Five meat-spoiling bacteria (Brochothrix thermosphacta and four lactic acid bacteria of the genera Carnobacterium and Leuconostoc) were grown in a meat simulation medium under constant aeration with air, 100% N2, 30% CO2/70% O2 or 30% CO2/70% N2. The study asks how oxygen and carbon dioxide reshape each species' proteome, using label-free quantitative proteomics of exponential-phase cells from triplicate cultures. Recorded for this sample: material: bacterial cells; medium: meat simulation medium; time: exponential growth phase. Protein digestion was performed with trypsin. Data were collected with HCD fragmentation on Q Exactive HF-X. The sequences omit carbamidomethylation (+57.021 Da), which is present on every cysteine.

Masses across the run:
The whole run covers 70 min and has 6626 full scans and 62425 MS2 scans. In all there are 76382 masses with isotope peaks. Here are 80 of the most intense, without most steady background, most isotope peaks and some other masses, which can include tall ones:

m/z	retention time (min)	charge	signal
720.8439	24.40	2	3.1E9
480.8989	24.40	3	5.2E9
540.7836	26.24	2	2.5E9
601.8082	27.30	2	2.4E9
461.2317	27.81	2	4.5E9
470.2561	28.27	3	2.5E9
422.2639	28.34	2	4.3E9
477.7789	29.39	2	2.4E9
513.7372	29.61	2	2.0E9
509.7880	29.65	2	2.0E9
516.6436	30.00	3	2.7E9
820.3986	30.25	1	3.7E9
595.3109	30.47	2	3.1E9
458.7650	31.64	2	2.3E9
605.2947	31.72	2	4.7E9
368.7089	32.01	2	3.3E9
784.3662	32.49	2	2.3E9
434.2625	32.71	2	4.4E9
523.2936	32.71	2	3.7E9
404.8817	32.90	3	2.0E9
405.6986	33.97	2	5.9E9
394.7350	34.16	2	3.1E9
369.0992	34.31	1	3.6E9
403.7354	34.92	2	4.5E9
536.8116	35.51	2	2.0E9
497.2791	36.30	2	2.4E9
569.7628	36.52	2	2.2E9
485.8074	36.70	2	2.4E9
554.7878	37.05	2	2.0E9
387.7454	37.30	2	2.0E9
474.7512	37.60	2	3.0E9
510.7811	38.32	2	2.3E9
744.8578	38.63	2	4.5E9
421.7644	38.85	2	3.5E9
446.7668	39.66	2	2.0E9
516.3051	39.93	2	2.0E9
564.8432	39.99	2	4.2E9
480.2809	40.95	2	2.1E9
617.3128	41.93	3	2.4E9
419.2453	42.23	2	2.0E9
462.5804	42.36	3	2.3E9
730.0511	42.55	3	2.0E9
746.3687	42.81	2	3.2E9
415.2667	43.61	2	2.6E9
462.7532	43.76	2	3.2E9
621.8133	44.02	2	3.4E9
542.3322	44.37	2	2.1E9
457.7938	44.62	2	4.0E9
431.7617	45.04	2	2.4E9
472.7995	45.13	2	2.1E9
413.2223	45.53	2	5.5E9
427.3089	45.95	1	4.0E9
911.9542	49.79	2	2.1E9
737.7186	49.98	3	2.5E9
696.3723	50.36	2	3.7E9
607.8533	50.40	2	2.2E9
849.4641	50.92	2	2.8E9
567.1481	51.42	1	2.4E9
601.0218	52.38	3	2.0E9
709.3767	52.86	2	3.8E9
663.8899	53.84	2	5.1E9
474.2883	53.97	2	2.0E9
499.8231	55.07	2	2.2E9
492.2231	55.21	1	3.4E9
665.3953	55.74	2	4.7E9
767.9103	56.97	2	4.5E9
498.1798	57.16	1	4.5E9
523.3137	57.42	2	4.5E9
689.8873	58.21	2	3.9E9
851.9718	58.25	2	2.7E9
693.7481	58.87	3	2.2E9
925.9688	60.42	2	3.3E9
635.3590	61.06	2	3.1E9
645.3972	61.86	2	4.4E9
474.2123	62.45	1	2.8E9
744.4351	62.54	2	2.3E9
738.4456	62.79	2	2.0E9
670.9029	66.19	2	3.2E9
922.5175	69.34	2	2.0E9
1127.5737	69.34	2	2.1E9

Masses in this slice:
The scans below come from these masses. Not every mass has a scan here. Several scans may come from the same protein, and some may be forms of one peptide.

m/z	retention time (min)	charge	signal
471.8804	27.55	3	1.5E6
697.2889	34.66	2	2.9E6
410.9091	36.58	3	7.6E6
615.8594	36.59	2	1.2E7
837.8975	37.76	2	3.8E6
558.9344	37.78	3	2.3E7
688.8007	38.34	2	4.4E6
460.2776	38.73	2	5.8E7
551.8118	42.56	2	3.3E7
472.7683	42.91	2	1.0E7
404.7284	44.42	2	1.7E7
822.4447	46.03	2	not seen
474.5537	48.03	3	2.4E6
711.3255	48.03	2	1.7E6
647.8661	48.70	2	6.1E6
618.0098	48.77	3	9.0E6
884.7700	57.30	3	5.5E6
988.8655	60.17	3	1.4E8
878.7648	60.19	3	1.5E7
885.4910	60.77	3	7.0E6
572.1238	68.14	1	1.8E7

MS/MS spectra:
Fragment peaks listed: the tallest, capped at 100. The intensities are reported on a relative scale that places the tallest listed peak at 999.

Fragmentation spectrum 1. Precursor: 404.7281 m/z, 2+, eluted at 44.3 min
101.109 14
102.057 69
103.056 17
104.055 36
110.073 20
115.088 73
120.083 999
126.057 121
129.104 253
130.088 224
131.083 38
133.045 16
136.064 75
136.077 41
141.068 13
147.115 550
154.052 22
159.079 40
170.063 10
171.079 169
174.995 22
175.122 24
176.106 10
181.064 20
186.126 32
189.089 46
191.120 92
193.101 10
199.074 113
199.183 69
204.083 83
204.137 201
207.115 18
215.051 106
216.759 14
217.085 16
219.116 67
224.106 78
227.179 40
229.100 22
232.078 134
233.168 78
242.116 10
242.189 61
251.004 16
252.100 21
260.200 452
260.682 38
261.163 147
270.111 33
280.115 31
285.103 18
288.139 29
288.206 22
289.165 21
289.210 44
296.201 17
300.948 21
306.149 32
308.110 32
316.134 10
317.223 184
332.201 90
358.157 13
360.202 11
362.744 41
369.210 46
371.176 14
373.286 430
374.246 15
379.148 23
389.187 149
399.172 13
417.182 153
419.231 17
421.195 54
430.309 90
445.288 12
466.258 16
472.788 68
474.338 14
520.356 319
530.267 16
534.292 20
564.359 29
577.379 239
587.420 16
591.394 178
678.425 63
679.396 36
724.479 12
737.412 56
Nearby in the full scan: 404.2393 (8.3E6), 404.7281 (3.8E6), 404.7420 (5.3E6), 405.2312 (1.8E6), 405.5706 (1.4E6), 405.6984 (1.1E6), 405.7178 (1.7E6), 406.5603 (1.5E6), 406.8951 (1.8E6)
Best candidate: ACFLLGK, confident, 99%
Ion assignments: y1 at 147.115; y2 at 204.137; y3 at 317.223; y4 at 430.309; y5 at 577.379; y6 at 737.412; y6^2 at 369.210; b2 at 232.078; b3 at 379.148; y1-H2O at 129.104; y1-NH3 at 130.088; y2-H2O at 186.126; a2 at 204.083; internal CFL at 421.195; imm K at 101.109; imm F at 120.083; imm C(cam) at 133.045

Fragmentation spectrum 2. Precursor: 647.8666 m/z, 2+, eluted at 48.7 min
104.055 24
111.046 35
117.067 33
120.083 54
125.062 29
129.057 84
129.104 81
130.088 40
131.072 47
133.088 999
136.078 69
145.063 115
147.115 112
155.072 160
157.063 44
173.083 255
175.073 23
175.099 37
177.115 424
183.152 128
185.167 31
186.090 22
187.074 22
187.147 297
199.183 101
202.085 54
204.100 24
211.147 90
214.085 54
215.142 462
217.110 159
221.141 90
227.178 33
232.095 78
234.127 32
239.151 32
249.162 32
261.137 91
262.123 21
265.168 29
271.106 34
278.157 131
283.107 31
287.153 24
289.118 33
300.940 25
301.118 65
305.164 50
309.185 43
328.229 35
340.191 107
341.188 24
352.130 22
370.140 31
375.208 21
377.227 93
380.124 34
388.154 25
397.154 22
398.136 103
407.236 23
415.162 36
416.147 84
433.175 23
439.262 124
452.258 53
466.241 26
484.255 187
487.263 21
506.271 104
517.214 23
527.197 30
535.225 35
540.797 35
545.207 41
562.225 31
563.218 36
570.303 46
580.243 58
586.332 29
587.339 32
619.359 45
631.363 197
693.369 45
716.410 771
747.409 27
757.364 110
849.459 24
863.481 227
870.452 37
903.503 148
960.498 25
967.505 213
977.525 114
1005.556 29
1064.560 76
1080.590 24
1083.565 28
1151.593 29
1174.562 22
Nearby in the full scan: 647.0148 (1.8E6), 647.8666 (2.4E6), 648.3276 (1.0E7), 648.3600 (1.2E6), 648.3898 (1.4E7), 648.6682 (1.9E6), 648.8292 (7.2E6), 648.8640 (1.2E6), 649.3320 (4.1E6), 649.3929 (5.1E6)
Best candidate: TLLPIYQTAM[+15.9949]K, confident, 99%
Ion assignments: y1 at 147.115; y4 at 466.241; y6 at 757.364; y7 at 870.452; y8 at 967.505; y8^2 at 484.255; y9 at 1080.590; y9^2 at 540.797; b2 at 215.142; b3 at 328.229; y1-H2O at 129.104; y1-NH3 at 130.088; y6-CH4SO at 693.369; y8-CH4SO at 903.503; y8-CH4SO^2 at 452.258; a2 at 187.147; imm M at 104.055; imm Y at 136.078
Likely interfering peptide: SGSSNFPIEVMK (2+), giving b2 at 145.063; b3 at 232.095; y2 at 278.157; y3 at 377.227; b5 at 433.175; y4 at 506.271; b6 at 580.243; y5 at 619.359; y6 at 716.410; y7 at 863.481; y8 at 977.525; y9 at 1064.560; y10 at 1151.593

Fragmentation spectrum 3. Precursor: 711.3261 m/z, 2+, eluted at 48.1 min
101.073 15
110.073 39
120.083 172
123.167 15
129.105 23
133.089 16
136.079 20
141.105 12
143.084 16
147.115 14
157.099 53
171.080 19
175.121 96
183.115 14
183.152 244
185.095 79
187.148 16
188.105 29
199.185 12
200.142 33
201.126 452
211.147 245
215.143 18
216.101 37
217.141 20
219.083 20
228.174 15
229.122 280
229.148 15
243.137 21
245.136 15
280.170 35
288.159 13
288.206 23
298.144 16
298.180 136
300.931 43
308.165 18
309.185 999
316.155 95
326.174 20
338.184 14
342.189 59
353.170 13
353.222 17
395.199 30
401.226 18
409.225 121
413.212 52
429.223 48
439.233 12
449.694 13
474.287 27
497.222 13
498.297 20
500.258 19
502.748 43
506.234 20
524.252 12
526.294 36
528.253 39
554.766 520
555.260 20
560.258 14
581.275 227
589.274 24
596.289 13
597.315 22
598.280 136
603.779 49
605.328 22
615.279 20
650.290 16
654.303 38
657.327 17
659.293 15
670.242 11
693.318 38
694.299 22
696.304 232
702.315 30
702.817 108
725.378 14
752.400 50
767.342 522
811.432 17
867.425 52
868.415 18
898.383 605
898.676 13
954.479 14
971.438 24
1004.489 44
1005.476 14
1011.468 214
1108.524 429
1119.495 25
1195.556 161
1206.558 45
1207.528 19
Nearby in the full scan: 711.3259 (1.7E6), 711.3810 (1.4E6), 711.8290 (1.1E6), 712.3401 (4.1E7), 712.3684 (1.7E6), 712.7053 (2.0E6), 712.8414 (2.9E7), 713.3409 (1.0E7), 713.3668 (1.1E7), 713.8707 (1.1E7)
Best candidate: NTSDHDFMWIR, fairly confident, 90%
Ion assignments: y1 at 175.121; y2 at 288.206; y3 at 474.287; y4 at 605.328; y5 at 752.400; y6 at 867.425; y7 at 1004.489; y7^2 at 502.748; y8^2 at 560.258; y9 at 1206.558; y9^2 at 603.779; y10^2 at 654.303; b2 at 216.101; a2 at 188.105; p-H2O^2 at 702.315; p-NH3^2 at 702.817; imm H at 110.073; imm F at 120.083

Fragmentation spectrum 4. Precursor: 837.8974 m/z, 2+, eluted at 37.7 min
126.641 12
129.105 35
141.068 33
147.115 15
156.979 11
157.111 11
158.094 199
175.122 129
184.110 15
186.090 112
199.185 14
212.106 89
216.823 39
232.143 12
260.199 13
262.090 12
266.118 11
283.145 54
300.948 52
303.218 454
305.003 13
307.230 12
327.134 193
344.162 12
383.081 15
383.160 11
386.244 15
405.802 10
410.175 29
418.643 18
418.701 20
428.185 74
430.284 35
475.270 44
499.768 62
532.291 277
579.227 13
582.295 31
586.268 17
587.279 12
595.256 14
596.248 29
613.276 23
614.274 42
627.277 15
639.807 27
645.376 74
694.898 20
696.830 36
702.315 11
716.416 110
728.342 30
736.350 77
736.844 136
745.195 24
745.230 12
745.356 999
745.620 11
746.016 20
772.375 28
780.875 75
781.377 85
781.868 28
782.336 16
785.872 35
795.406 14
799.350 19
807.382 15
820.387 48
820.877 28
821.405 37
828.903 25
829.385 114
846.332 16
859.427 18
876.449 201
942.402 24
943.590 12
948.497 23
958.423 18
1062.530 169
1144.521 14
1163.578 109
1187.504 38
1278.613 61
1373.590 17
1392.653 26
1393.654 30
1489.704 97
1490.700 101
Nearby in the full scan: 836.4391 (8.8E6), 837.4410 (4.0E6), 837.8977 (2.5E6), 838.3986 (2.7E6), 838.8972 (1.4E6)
Best candidate: NAPNDTWCAIGGDKR, confident, 99%
Ion assignments: y1 at 175.122; y2 at 303.218; y4 at 475.270; y5 at 532.291; y6 at 645.376; y7 at 716.416; y8 at 876.449; y9 at 1062.530; y10 at 1163.578; y10^2 at 582.295; y11 at 1278.613; y11^2 at 639.807; y12 at 1392.653; y12^2 at 696.830; y13 at 1489.704; y13^2 at 745.356; y14^2 at 780.875; b2 at 186.090; b3 at 283.145; b7 at 799.350; y1-H2O at 157.111; y8-NH3 at 859.427; y13-H2O^2 at 736.350; y13-NH3^2 at 736.844; b3-NH3 at 266.118; b6-H2O at 595.256; a2 at 158.094; p-NH3^2 at 829.385; internal PN-CO at 184.110; internal PN at 212.106; internal PND at 327.134; internal PNDT at 428.185; y14^2 iso1 at 781.377; y12 iso1 at 1393.654; y13 iso1 at 1490.700

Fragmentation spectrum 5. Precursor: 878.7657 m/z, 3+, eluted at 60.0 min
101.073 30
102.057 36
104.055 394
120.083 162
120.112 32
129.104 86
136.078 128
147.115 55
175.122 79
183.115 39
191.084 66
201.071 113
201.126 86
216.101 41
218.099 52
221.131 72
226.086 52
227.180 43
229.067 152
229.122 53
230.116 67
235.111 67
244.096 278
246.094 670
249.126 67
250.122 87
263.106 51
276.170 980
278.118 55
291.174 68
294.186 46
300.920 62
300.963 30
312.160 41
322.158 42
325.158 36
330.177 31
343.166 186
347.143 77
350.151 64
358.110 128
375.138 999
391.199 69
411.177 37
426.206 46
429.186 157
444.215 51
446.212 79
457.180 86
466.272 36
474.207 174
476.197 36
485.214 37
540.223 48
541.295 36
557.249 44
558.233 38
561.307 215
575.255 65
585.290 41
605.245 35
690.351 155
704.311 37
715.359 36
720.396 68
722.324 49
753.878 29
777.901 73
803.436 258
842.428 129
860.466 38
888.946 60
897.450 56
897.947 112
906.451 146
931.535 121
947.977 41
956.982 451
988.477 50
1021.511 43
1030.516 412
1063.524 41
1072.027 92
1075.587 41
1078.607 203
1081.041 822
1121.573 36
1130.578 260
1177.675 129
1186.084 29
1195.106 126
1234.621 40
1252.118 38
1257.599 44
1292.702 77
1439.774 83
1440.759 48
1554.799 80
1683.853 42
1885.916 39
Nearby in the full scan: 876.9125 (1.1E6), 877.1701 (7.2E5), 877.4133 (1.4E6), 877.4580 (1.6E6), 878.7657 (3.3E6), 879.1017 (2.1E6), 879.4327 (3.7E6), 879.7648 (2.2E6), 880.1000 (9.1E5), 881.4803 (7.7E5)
Best candidate: MNEVTFTQEDFDVFKLEGLDTR, confident, 99%
Ion assignments: y1 at 175.122; y2 at 276.170; y3 at 391.199; y5 at 561.307; y6 at 690.351; y7 at 803.436; y8 at 931.535; y8^2 at 466.272; y9 at 1078.607; y10 at 1177.675; y11 at 1292.702; y12 at 1439.774; y12^2 at 720.396; y13 at 1554.799; y13^2 at 777.901; y14 at 1683.853; y14^2 at 842.428; y15^2 at 906.451; y16^2 at 956.982; y17^2 at 1030.516; y18^2 at 1081.041; y19^2 at 1130.578; y20^2 at 1195.106; y21^2 at 1252.118; b2 at 246.094; b3 at 375.138; b4 at 474.207; b5 at 575.255; b6 at 722.324; y15-H2O^2 at 897.450; y15-NH3^2 at 897.947; y16-H2O^2 at 947.977; y17-H2O^2 at 1021.511; y18-H2O^2 at 1072.027; y19-H2O^2 at 1121.573; y20-H2O^2 at 1186.084; b2-NH3 at 229.067; b3-NH3 at 358.110; b4-NH3 at 457.180; b5-H2O at 557.249; b5-NH3 at 558.233; b6-H2O at 704.311; a2 at 218.099; a3 at 347.143; a4 at 446.212; internal VT-H2O at 183.115; internal VT at 201.126; internal NE-CO at 216.101; internal TF-CO at 221.131; internal NE-H2O at 226.086; internal EV at 229.122; internal TQ at 230.116; internal DF-CO at 235.111; internal NE at 244.096; internal TF at 249.126; internal DF at 263.106; internal NEV-H2O at 325.158; internal NEV at 343.166; internal NEVT at 444.215; imm Q at 101.073; imm E at 102.057; imm M at 104.055; imm F at 120.083

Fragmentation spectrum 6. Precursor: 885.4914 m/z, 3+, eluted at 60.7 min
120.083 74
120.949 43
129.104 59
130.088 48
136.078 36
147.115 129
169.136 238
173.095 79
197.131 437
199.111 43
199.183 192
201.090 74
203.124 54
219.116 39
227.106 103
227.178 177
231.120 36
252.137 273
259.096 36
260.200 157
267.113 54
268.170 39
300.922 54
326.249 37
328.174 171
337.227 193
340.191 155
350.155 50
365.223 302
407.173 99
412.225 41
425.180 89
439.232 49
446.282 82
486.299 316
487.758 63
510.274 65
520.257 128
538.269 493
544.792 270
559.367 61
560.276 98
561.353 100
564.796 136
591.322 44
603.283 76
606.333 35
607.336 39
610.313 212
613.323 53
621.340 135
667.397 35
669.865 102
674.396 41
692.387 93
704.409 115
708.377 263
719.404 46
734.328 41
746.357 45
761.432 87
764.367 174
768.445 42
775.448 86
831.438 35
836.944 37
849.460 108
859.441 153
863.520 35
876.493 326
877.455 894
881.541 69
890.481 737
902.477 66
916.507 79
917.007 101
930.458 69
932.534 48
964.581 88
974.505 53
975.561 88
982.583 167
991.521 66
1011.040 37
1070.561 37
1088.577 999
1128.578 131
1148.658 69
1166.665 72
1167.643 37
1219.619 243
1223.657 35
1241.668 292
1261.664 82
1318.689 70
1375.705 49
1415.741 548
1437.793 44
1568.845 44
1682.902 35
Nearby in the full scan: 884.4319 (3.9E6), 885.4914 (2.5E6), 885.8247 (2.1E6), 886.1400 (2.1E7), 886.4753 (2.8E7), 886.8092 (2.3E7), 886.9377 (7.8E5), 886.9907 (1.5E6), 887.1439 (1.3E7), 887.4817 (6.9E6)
Best candidate: IIVFGHTITPSLNGDNVTTDLWIK, confident, 99%
Ion assignments: y1 at 147.115; y2 at 260.200; y3 at 446.282; y4 at 559.367; y5 at 674.396; y6 at 775.448; y7 at 876.493; y8 at 975.561; y11 at 1261.664; y12 at 1375.705; y15^2 at 836.944; b2 at 227.178; b3 at 326.249; b6 at 667.397; b7 at 768.445; b8 at 881.541; b9 at 982.583; b11 at 1166.665; y1-H2O at 129.104; y1-NH3 at 130.088; b8-H2O at 863.520; b9-H2O at 964.581; b11-H2O at 1148.658; b16-H2O^2 at 831.438; a2 at 199.183; imm F at 120.083
Likely interfering peptide: EHSALPELPPGLPVMPTEFQPELK (3+), giving b2 at 267.113; b4 at 425.180; y4 at 486.299; b5 at 538.269; y6 at 761.432; b7 at 764.367; b8 at 877.455; b9 at 974.505; y8 at 991.521; y9 at 1088.577; b11 at 1128.578; y10 at 1219.619; b12 at 1241.668; y11 at 1318.689; y12 at 1415.741; b14 at 1437.793; y15 at 1682.902

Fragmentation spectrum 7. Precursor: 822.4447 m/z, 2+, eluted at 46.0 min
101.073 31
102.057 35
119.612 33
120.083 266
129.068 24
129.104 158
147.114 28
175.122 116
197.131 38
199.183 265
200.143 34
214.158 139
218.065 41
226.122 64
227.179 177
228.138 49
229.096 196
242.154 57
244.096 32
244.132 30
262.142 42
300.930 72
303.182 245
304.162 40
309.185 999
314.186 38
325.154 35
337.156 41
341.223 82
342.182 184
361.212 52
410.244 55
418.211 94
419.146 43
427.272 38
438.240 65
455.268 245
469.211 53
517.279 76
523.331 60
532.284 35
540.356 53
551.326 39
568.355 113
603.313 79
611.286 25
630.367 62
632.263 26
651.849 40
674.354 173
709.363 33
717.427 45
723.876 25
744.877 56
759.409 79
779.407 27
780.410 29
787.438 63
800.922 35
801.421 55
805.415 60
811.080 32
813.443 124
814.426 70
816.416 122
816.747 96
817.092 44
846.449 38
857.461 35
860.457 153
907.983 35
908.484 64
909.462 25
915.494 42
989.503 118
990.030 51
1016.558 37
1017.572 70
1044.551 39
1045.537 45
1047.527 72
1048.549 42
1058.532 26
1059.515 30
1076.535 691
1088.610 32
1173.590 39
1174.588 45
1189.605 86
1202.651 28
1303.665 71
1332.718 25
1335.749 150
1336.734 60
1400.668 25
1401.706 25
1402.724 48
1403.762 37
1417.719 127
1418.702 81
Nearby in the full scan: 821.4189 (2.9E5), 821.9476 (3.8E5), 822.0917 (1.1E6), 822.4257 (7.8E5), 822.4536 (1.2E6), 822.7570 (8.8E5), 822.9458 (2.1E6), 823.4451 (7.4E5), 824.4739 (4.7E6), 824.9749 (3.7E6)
Best candidate: IINNISETEIVDGAR, confident, 99%
Ion assignments: y1 at 175.122; y3 at 303.182; y4 at 418.211; y5 at 517.279; y6 at 630.367; y7 at 759.409; y8 at 860.457; y9 at 989.503; y10 at 1076.535; y12 at 1303.665; y13 at 1417.719; y13^2 at 709.363; b2 at 227.179; b3 at 341.223; b4 at 455.268; b5 at 568.355; y10-H2O at 1058.532; y10-NH3 at 1059.515; y13-NH3 at 1400.668; b4-NH3 at 438.240; b5-NH3 at 551.326; a2 at 199.183; a4 at 427.272; a5 at 540.356; p-H2O^2 at 813.443; internal INN at 342.182; imm E at 102.057
Likely interfering peptide: ENKDYTILADKEEQIAAVEER (3+), giving b2 at 244.096; y4 at 532.284; y6 at 674.354; y7 at 787.438; y9 at 1044.551; b9 at 1048.549; y10 at 1173.590

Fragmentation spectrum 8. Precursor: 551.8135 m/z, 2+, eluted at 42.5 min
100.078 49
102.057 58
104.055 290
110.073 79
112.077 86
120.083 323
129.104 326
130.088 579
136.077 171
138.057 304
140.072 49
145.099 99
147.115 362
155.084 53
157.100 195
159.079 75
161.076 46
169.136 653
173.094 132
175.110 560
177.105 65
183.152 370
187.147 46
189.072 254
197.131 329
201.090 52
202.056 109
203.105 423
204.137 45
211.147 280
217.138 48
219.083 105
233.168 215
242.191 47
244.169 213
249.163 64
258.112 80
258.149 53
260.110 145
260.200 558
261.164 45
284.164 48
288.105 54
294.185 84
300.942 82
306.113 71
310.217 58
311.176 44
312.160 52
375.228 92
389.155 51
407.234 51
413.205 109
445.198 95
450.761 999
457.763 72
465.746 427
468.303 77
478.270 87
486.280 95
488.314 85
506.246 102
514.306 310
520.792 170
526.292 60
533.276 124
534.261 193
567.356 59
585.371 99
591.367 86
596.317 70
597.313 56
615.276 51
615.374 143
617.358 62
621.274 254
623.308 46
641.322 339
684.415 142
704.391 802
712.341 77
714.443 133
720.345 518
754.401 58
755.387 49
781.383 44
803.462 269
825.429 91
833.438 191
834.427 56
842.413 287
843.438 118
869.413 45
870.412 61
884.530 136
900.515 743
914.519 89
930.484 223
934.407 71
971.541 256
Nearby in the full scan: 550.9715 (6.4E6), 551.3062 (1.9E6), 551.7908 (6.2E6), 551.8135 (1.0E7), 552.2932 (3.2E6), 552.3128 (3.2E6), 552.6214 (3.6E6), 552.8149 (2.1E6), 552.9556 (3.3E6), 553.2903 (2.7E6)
Best candidate: TTPVSEIDLK, confident, 99%
Ion assignments: y1 at 147.115; y2 at 260.200; y3 at 375.228; y4 at 488.314; y5 at 617.358; y6 at 704.391; y7 at 803.462; y8 at 900.515; y8^2 at 450.761; b2 at 203.105; y1-H2O at 129.104; y1-NH3 at 130.088; y2-H2O at 242.191; a2 at 175.110; internal PVS at 284.164; internal SEID at 445.198; internal PVSEI at 526.292; internal PVSEID at 641.322; imm E at 102.057
Likely interfering peptide: MGAEVFHALK (2+), giving b2 at 189.072; b3 at 260.110; b4 at 389.155; y5 at 615.374; y6 at 714.443; y8 at 914.519; y9 at 971.541

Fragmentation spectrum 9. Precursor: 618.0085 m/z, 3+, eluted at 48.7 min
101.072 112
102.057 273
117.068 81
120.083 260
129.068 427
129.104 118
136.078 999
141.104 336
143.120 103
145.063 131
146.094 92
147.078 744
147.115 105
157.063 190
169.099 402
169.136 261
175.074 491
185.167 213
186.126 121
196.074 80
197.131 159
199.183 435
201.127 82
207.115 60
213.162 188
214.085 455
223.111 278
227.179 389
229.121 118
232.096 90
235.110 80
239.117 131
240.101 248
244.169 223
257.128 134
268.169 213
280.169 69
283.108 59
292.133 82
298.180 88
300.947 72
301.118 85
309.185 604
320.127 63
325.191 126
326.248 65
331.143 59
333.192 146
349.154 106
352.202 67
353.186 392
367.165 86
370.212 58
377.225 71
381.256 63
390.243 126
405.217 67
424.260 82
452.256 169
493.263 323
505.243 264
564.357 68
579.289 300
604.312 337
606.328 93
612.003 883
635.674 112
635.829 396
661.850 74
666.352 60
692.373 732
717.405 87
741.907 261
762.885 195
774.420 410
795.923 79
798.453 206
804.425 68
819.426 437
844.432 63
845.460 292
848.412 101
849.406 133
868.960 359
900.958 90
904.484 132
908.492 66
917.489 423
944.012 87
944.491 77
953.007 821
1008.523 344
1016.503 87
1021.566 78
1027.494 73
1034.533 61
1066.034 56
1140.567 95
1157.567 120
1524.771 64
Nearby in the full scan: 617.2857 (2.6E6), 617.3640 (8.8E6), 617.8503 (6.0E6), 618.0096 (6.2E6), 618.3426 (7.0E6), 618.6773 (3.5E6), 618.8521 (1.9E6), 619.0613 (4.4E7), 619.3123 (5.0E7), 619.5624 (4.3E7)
Best candidate: QQLVLIGDLGDRGENPK, confident, 99%
Ion assignments: y1 at 147.115; y2 at 244.169; y9^2 at 493.263; y11 at 1157.567; y11^2 at 579.289; y12^2 at 635.829; y13^2 at 692.373; y14^2 at 741.907; y15^2 at 798.453; b2 at 257.128; b3 at 370.212; y1-H2O at 129.104; b2-H2O at 239.117; b2-NH3 at 240.101; b3-H2O at 352.202; b3-NH3 at 353.186; b4-NH3 at 452.256; b5-H2O at 564.357; b15-H2O^2 at 795.923; a1 at 101.072; p-H2O^3 at 612.003; internal GEN-H2O at 283.108; internal GEN at 301.118; internal LVL at 326.248; imm E at 102.057

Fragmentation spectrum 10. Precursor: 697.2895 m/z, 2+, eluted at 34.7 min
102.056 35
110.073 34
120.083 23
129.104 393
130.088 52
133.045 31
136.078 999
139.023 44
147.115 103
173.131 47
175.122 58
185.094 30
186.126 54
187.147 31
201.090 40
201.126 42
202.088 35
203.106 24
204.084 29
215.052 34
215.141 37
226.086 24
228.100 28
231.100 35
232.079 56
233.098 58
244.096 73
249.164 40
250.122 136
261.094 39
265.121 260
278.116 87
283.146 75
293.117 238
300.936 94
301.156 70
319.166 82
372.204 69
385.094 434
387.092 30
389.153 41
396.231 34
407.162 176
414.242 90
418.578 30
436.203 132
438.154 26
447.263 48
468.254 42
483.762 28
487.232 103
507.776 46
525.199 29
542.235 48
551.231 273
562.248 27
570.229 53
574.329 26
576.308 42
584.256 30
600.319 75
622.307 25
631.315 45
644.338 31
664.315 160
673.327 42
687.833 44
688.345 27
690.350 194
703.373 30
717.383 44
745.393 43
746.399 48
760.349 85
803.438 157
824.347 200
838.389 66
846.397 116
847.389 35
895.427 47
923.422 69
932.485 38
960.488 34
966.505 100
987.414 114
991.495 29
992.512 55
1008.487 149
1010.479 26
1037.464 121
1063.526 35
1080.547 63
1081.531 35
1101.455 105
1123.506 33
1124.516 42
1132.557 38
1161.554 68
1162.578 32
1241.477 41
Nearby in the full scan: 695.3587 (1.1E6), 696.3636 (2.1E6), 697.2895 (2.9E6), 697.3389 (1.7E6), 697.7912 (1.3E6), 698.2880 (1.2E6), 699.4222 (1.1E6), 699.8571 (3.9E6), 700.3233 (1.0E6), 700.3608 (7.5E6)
Best candidate: YENYCLN[+0.9840]GGM[+15.9949]R, confident, 99%
Ion assignments: y1 at 175.122; y4 at 436.203; y5 at 551.231; y6 at 664.315; y7 at 824.347; y8 at 987.414; y9 at 1101.455; b2 at 293.117; b3 at 407.162; b4 at 570.229; y4-CH4SO at 372.204; y5-CH4SO at 487.232; y6-CH4SO at 600.319; y7-CH4SO at 760.349; y9-CH4SO at 1037.464; b3-H2O at 389.153; a2 at 265.121; a4 at 542.235; imm E at 102.056; imm C(cam) at 133.045; imm Y at 136.078

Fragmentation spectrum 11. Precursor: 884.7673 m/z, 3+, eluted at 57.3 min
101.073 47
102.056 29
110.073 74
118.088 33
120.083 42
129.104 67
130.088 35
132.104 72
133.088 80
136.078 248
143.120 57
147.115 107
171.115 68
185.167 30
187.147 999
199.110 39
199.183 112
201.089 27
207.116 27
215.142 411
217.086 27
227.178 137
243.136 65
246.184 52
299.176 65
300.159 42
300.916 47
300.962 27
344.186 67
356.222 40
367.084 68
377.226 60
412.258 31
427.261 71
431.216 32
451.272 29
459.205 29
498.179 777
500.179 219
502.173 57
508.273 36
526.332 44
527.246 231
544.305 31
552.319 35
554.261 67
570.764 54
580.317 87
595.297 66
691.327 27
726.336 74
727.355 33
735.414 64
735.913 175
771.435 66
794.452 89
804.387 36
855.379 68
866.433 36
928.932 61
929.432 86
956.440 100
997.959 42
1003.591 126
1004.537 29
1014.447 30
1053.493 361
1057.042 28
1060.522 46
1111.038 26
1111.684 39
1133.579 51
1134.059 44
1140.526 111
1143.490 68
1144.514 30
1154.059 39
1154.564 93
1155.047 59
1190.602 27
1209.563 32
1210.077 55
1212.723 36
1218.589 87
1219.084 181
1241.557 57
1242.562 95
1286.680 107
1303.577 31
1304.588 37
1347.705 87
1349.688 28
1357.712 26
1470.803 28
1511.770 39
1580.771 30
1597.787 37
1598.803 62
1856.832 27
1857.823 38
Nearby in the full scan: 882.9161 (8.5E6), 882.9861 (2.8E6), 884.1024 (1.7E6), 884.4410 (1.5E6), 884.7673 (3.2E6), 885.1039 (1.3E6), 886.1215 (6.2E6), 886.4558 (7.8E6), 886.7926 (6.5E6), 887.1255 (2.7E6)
Best candidate: TLESLLHPGLN[+0.9840]GDYSPTEMSMMVK as its M+1 isotope, fairly confident, 90%
Ion assignments: y1 at 147.115; y2 at 246.184; y3 at 377.226; y4 at 508.273; y5 at 595.297; y6 at 726.336; y7 at 855.379; y8 at 956.440; y9 at 1053.493; y9^2 at 527.246; y10 at 1140.526; y10^2 at 570.764; y11 at 1303.577; y17 at 1857.823; y17^2 at 929.432; y18^2 at 997.959; y20^2 at 1111.038; y21^2 at 1154.564; y22^2 at 1219.084; b2 at 215.142; b3 at 344.186; b4 at 431.216; b5 at 544.305; b7 at 794.452; b14 at 1511.770; b15 at 1598.803; y1-H2O at 129.104; y1-NH3 at 130.088; y22-H2O^2 at 1210.077; b11-NH3^2 at 580.317; b15-H2O at 1580.771; a2 at 187.147; internal GL-CO at 143.120; internal GL at 171.115; internal PT at 199.110; internal LL-CO at 199.183; internal ES at 217.086; internal LL at 227.178; internal LE at 243.136; internal SLLH at 451.272; imm E at 102.056; imm H at 110.073; imm Y at 136.078; y11 iso1 at 1304.588

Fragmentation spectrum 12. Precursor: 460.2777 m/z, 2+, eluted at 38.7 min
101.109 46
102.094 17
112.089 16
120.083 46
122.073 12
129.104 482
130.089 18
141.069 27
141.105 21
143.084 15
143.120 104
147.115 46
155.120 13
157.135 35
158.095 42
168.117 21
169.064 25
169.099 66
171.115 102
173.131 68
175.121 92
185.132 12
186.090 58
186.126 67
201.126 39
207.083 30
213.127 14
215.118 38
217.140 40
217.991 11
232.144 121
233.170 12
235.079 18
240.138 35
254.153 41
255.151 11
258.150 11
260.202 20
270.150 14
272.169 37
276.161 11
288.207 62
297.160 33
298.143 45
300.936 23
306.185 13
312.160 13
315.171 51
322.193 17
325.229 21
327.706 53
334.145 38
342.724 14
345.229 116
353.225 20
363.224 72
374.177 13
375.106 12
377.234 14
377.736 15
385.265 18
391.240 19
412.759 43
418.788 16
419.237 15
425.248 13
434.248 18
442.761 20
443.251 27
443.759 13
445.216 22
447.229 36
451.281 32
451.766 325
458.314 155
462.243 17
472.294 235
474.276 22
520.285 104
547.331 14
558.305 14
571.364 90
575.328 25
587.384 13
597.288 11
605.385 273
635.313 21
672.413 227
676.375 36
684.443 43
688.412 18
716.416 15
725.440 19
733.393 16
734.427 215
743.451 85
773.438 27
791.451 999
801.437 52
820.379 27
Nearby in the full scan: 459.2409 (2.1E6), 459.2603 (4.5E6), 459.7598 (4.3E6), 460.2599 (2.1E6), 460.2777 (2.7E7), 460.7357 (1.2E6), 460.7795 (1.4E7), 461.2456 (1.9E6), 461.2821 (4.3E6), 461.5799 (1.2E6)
Best candidate: KGEFLIGR, confident, 99%
Ion assignments: y1 at 175.121; y2 at 232.144; y3 at 345.229; y4 at 458.314; y5 at 605.385; y6 at 734.427; y7 at 791.451; b2 at 186.126; b3 at 315.171; b4 at 462.243; b5 at 575.328; b6 at 688.412; y1-NH3 at 158.095; y2-NH3 at 215.118; y6-H2O at 716.416; y7-H2O at 773.438; b2-H2O at 168.117; b2-NH3 at 169.099; b3-H2O at 297.160; b3-NH3 at 298.143; b4-NH3 at 445.216; b5-NH3 at 558.305; a1 at 101.109; a4 at 434.248; a5 at 547.331; p-NH3^2 at 451.766; internal IG-CO at 143.120; internal IG at 171.115; internal GEF at 334.145; internal GEFL at 447.229; imm R-NH3 at 112.089; imm F at 120.083

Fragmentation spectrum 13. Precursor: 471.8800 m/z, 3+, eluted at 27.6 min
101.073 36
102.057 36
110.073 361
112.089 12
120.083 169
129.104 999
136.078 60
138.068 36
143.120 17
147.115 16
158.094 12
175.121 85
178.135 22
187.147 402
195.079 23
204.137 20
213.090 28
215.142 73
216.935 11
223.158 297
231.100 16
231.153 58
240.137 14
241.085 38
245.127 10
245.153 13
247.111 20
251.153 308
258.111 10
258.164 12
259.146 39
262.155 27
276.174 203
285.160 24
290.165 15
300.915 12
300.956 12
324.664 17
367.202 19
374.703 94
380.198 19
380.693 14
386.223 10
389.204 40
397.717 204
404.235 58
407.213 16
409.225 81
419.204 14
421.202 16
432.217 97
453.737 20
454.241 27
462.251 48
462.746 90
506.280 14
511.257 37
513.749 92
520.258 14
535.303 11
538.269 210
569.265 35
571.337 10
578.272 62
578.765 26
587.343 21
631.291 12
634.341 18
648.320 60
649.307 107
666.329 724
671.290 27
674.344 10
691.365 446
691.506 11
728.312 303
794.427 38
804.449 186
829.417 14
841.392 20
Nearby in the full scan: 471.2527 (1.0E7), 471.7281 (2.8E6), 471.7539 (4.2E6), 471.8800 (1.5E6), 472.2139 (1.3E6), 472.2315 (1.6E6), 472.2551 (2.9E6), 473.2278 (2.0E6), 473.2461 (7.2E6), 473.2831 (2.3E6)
Best candidate: EEEYDCVGTRR, fairly confident, 90%
Ion assignments: y1 at 175.121; y4^2 at 245.153; y6^2 at 374.703; y7^2 at 432.217; y8^2 at 513.749; y9^2 at 578.272; y1-NH3 at 158.094; y5-NH3 at 571.337; y9-H2O^2 at 569.265; b2-H2O at 241.085; a1 at 102.057; a2 at 231.100; imm R-NH3 at 112.089; imm Y at 136.078
Likely interfering peptide: FKQEFSR (2+), giving y2 at 262.155; b2 at 276.174; b3 at 404.235; y3 at 409.225; y4 at 538.269; y5 at 666.329; y6 at 794.427

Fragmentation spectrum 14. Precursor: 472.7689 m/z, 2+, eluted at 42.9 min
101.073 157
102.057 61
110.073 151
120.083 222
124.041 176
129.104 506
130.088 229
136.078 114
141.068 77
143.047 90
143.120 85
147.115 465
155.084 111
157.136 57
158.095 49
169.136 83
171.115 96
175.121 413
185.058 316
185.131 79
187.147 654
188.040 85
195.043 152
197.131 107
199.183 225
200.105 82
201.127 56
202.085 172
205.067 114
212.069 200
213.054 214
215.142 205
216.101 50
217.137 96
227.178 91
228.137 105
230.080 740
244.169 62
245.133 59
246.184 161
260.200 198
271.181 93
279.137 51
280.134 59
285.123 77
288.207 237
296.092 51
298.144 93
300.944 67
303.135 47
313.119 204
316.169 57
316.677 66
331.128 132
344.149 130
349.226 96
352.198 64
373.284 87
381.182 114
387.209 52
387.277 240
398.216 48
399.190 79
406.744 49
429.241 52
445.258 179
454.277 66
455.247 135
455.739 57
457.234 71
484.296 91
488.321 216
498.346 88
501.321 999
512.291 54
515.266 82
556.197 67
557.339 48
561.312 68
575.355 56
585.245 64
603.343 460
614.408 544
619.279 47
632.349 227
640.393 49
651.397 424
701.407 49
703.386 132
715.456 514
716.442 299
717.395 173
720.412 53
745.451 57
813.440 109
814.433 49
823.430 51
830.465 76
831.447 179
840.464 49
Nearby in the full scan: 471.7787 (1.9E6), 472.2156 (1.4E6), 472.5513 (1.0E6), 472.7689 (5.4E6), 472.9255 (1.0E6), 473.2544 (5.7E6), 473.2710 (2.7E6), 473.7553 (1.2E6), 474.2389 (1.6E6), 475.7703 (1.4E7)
Best candidate: DNTLNVLR, confident, 99%
Ion assignments: y1 at 175.121; y2 at 288.207; y3 at 387.277; y4 at 501.321; y5 at 614.408; y6 at 715.456; b2 at 230.080; b3 at 331.128; y1-NH3 at 158.095; y2-NH3 at 271.181; y4-NH3 at 484.296; y6-H2O^2 at 349.226; y7-NH3^2 at 406.744; b2-H2O at 212.069; b2-NH3 at 213.054; b3-H2O at 313.119; a2 at 202.085; a3 at 303.135

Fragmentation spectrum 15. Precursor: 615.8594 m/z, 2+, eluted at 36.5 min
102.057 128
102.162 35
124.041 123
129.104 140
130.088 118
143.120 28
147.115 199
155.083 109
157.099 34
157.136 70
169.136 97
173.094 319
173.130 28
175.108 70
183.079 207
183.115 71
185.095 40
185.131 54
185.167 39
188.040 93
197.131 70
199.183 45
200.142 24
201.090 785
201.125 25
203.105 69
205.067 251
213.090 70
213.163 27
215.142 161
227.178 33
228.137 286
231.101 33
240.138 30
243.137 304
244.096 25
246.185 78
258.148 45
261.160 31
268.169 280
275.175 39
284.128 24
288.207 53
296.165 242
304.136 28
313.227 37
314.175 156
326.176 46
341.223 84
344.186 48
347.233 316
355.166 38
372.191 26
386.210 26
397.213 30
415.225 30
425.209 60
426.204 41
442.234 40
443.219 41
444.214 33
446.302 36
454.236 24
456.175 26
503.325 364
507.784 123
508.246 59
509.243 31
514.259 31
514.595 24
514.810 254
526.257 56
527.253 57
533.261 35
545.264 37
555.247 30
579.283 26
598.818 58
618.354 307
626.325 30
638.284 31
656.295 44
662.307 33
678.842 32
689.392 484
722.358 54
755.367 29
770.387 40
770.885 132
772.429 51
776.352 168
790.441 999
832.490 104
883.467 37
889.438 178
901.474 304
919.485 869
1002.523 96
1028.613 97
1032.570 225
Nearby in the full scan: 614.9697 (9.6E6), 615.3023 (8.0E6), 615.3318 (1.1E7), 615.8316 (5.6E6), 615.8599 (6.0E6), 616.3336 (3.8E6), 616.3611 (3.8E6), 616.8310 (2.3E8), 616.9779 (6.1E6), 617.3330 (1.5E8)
Against scan 8, this peptide measures about 128.09 Da heavier. The peaks in common include scan 8's b2 and y1. Shifted by that mass, divided by the ion's charge: that scan's y3 to 503.325 (y4 here), y6 to 832.490 (y7 here), y8 to 1028.613 (y9 here), y8^2 to 514.810 (y9^2 here).
Best candidate: TTPVSEIDLKK, fairly confident, 90%
Ion assignments: y1 at 147.115; y4 at 503.325; y7 at 832.490; y9 at 1028.613; y9^2 at 514.810; b2 at 203.105; y1-H2O at 129.104; y1-NH3 at 130.088; b2-H2O at 185.095; a2 at 175.108; imm E at 102.057
Likely interfering peptide: EAIETADGVTVK (2+), giving b2 at 201.090; y2 at 246.185; b3 at 314.175; y3 at 347.233; b4 at 443.219; y4 at 446.302; y6 at 618.354; y7 at 689.392; y8 at 790.441; y9 at 919.485; y10 at 1032.570

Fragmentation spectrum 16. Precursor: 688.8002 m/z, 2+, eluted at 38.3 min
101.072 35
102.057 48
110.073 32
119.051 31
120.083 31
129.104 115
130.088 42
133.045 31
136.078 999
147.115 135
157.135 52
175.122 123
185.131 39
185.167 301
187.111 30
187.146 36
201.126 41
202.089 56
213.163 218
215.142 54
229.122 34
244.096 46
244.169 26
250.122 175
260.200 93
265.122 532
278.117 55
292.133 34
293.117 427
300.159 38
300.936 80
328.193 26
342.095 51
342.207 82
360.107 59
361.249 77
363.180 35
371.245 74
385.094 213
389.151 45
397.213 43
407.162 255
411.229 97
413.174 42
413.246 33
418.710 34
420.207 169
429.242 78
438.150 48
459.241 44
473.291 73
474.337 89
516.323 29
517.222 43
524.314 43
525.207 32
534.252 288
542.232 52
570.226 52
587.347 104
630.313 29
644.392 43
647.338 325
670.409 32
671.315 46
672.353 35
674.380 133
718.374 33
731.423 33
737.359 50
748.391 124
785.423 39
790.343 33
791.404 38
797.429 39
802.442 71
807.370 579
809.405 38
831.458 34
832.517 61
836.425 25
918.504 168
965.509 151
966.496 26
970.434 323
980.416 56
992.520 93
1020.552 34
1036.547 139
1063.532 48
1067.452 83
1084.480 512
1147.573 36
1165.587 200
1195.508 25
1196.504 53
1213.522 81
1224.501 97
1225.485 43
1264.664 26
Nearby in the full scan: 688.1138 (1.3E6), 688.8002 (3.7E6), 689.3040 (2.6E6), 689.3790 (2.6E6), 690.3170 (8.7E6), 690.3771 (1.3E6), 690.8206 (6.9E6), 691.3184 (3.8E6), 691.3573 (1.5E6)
Compared with scan 10, this peptide measures about 16.98 Da lighter. The peaks in common include that scan's b2, b3, b4 and y1. Moved by the same mass: that scan's y5 to 534.252, y6 to 647.338, y7 to 807.370, y8 to 970.434, y9 to 1084.480.
Best candidate: YENYCLNGGMR, confident, 99%
Ion assignments: y1 at 175.122; y4 at 420.207; y5 at 534.252; y6 at 647.338; y7 at 807.370; y8 at 970.434; y9 at 1084.480; y10 at 1213.522; b2 at 293.117; b3 at 407.162; b4 at 570.226; y5-NH3 at 517.222; y6-NH3 at 630.313; y7-NH3 at 790.343; y9-NH3 at 1067.452; y10-H2O at 1195.508; y10-NH3 at 1196.504; b3-H2O at 389.151; a2 at 265.122; a4 at 542.232; internal EN at 244.096; internal NY-CO at 250.122; internal NY at 278.117; internal NYC at 438.150; imm E at 102.057; imm C(cam) at 133.045; imm Y at 136.078
Likely interfering peptide: IVEAYQSPETIK (2+), giving y1 at 147.115; b2 at 213.163; y2 at 260.200; b3 at 342.207; y3 at 361.249; b4 at 413.246; y5 at 587.347; y6 at 674.380; b7 at 791.404; y7 at 802.442; y8 at 965.509; y9 at 1036.547; y10 at 1165.587; y11 at 1264.664

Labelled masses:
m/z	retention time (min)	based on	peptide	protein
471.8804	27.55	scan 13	EEEYDCVGTRR	Glycosyltransferase family 2 protein (A0AAW9JZ54)
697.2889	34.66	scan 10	YENYCLN[+0.9840]GGM[+15.9949]R	Metallophosphoesterase (A0AAW9JPI2)
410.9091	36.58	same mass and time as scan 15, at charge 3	TTPVSEIDLKK	UPF0637 protein RAK27_16230 (A0AAW9K660)
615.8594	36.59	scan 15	TTPVSEIDLKK	UPF0637 protein RAK27_16230 (A0AAW9K660)
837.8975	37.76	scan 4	NAPNDTWCAIGGDKR	UPF0637 protein RAK27_16230 (A0AAW9K660)
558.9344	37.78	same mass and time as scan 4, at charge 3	NAPNDTWCAIGGDKR	UPF0637 protein RAK27_16230 (A0AAW9K660)
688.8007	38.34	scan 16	YENYCLNGGMR	Metallophosphoesterase (A0AAW9JPI2)
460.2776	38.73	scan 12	KGEFLIGR	UPF0637 protein RAK27_16230 (A0AAW9K660)
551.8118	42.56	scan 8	TTPVSEIDLK	UPF0637 protein RAK27_16230 (A0AAW9K660)
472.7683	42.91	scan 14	DNTLNVLR	Glycosyltransferase family 2 protein (A0AAW9JZ54)
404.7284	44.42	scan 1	ACFLLGK	Metallophosphoesterase (A0AAW9JPI2)
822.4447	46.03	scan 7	IINNISETEIVDGAR	Glycosyltransferase family 2 protein (A0AAW9JZ54)
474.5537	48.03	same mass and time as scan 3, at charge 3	NTSDHDFMWIR	Metallophosphoesterase (A0AAW9JPI2)
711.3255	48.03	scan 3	NTSDHDFMWIR	Metallophosphoesterase (A0AAW9JPI2)
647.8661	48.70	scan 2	TLLPIYQTAM[+15.9949]K	UPF0637 protein RAK27_16230 (A0AAW9K660)
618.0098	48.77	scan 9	QQLVLIGDLGDRGENPK	Metallophosphoesterase (A0AAW9JPI2)
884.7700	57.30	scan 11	TLESLLHPGLN[+0.9840]GDYSPTEMSMMVK as its M+1 isotope	Metallophosphoesterase (A0AAW9JPI2)
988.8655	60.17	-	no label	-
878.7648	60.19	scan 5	MNEVTFTQEDFDVFKLEGLDTR	UPF0637 protein RAK27_16230 (A0AAW9K660)
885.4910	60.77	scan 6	IIVFGHTITPSLNGDNVTTDLWIK	Metallophosphoesterase (A0AAW9JPI2)
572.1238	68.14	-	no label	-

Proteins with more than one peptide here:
- Scans 1, 3, 6, 9, 10, 11 and 16: 6 peptides of Metallophosphoesterase (RAK27_02250, A0AAW9JPI2). These scans cover residues 30-53, 83-117, 155-165 and 178-201 of its 244 residues.
- Scans 2, 4, 5, 8, 12 and 15: 6 peptides of UPF0637 protein RAK27_16230 (RAK27_16230, A0AAW9K660). These scans cover residues 1-22, 68-82, 144-154, 164-171 and 196-206 of its 212 residues.
- Scans 7, 13 and 14: 3 peptides of Glycosyltransferase family 2 protein (RAK27_08990, A0AAW9JZ54). These scans cover residues 49-56, 116-126 and 146-160 of its 315 residues.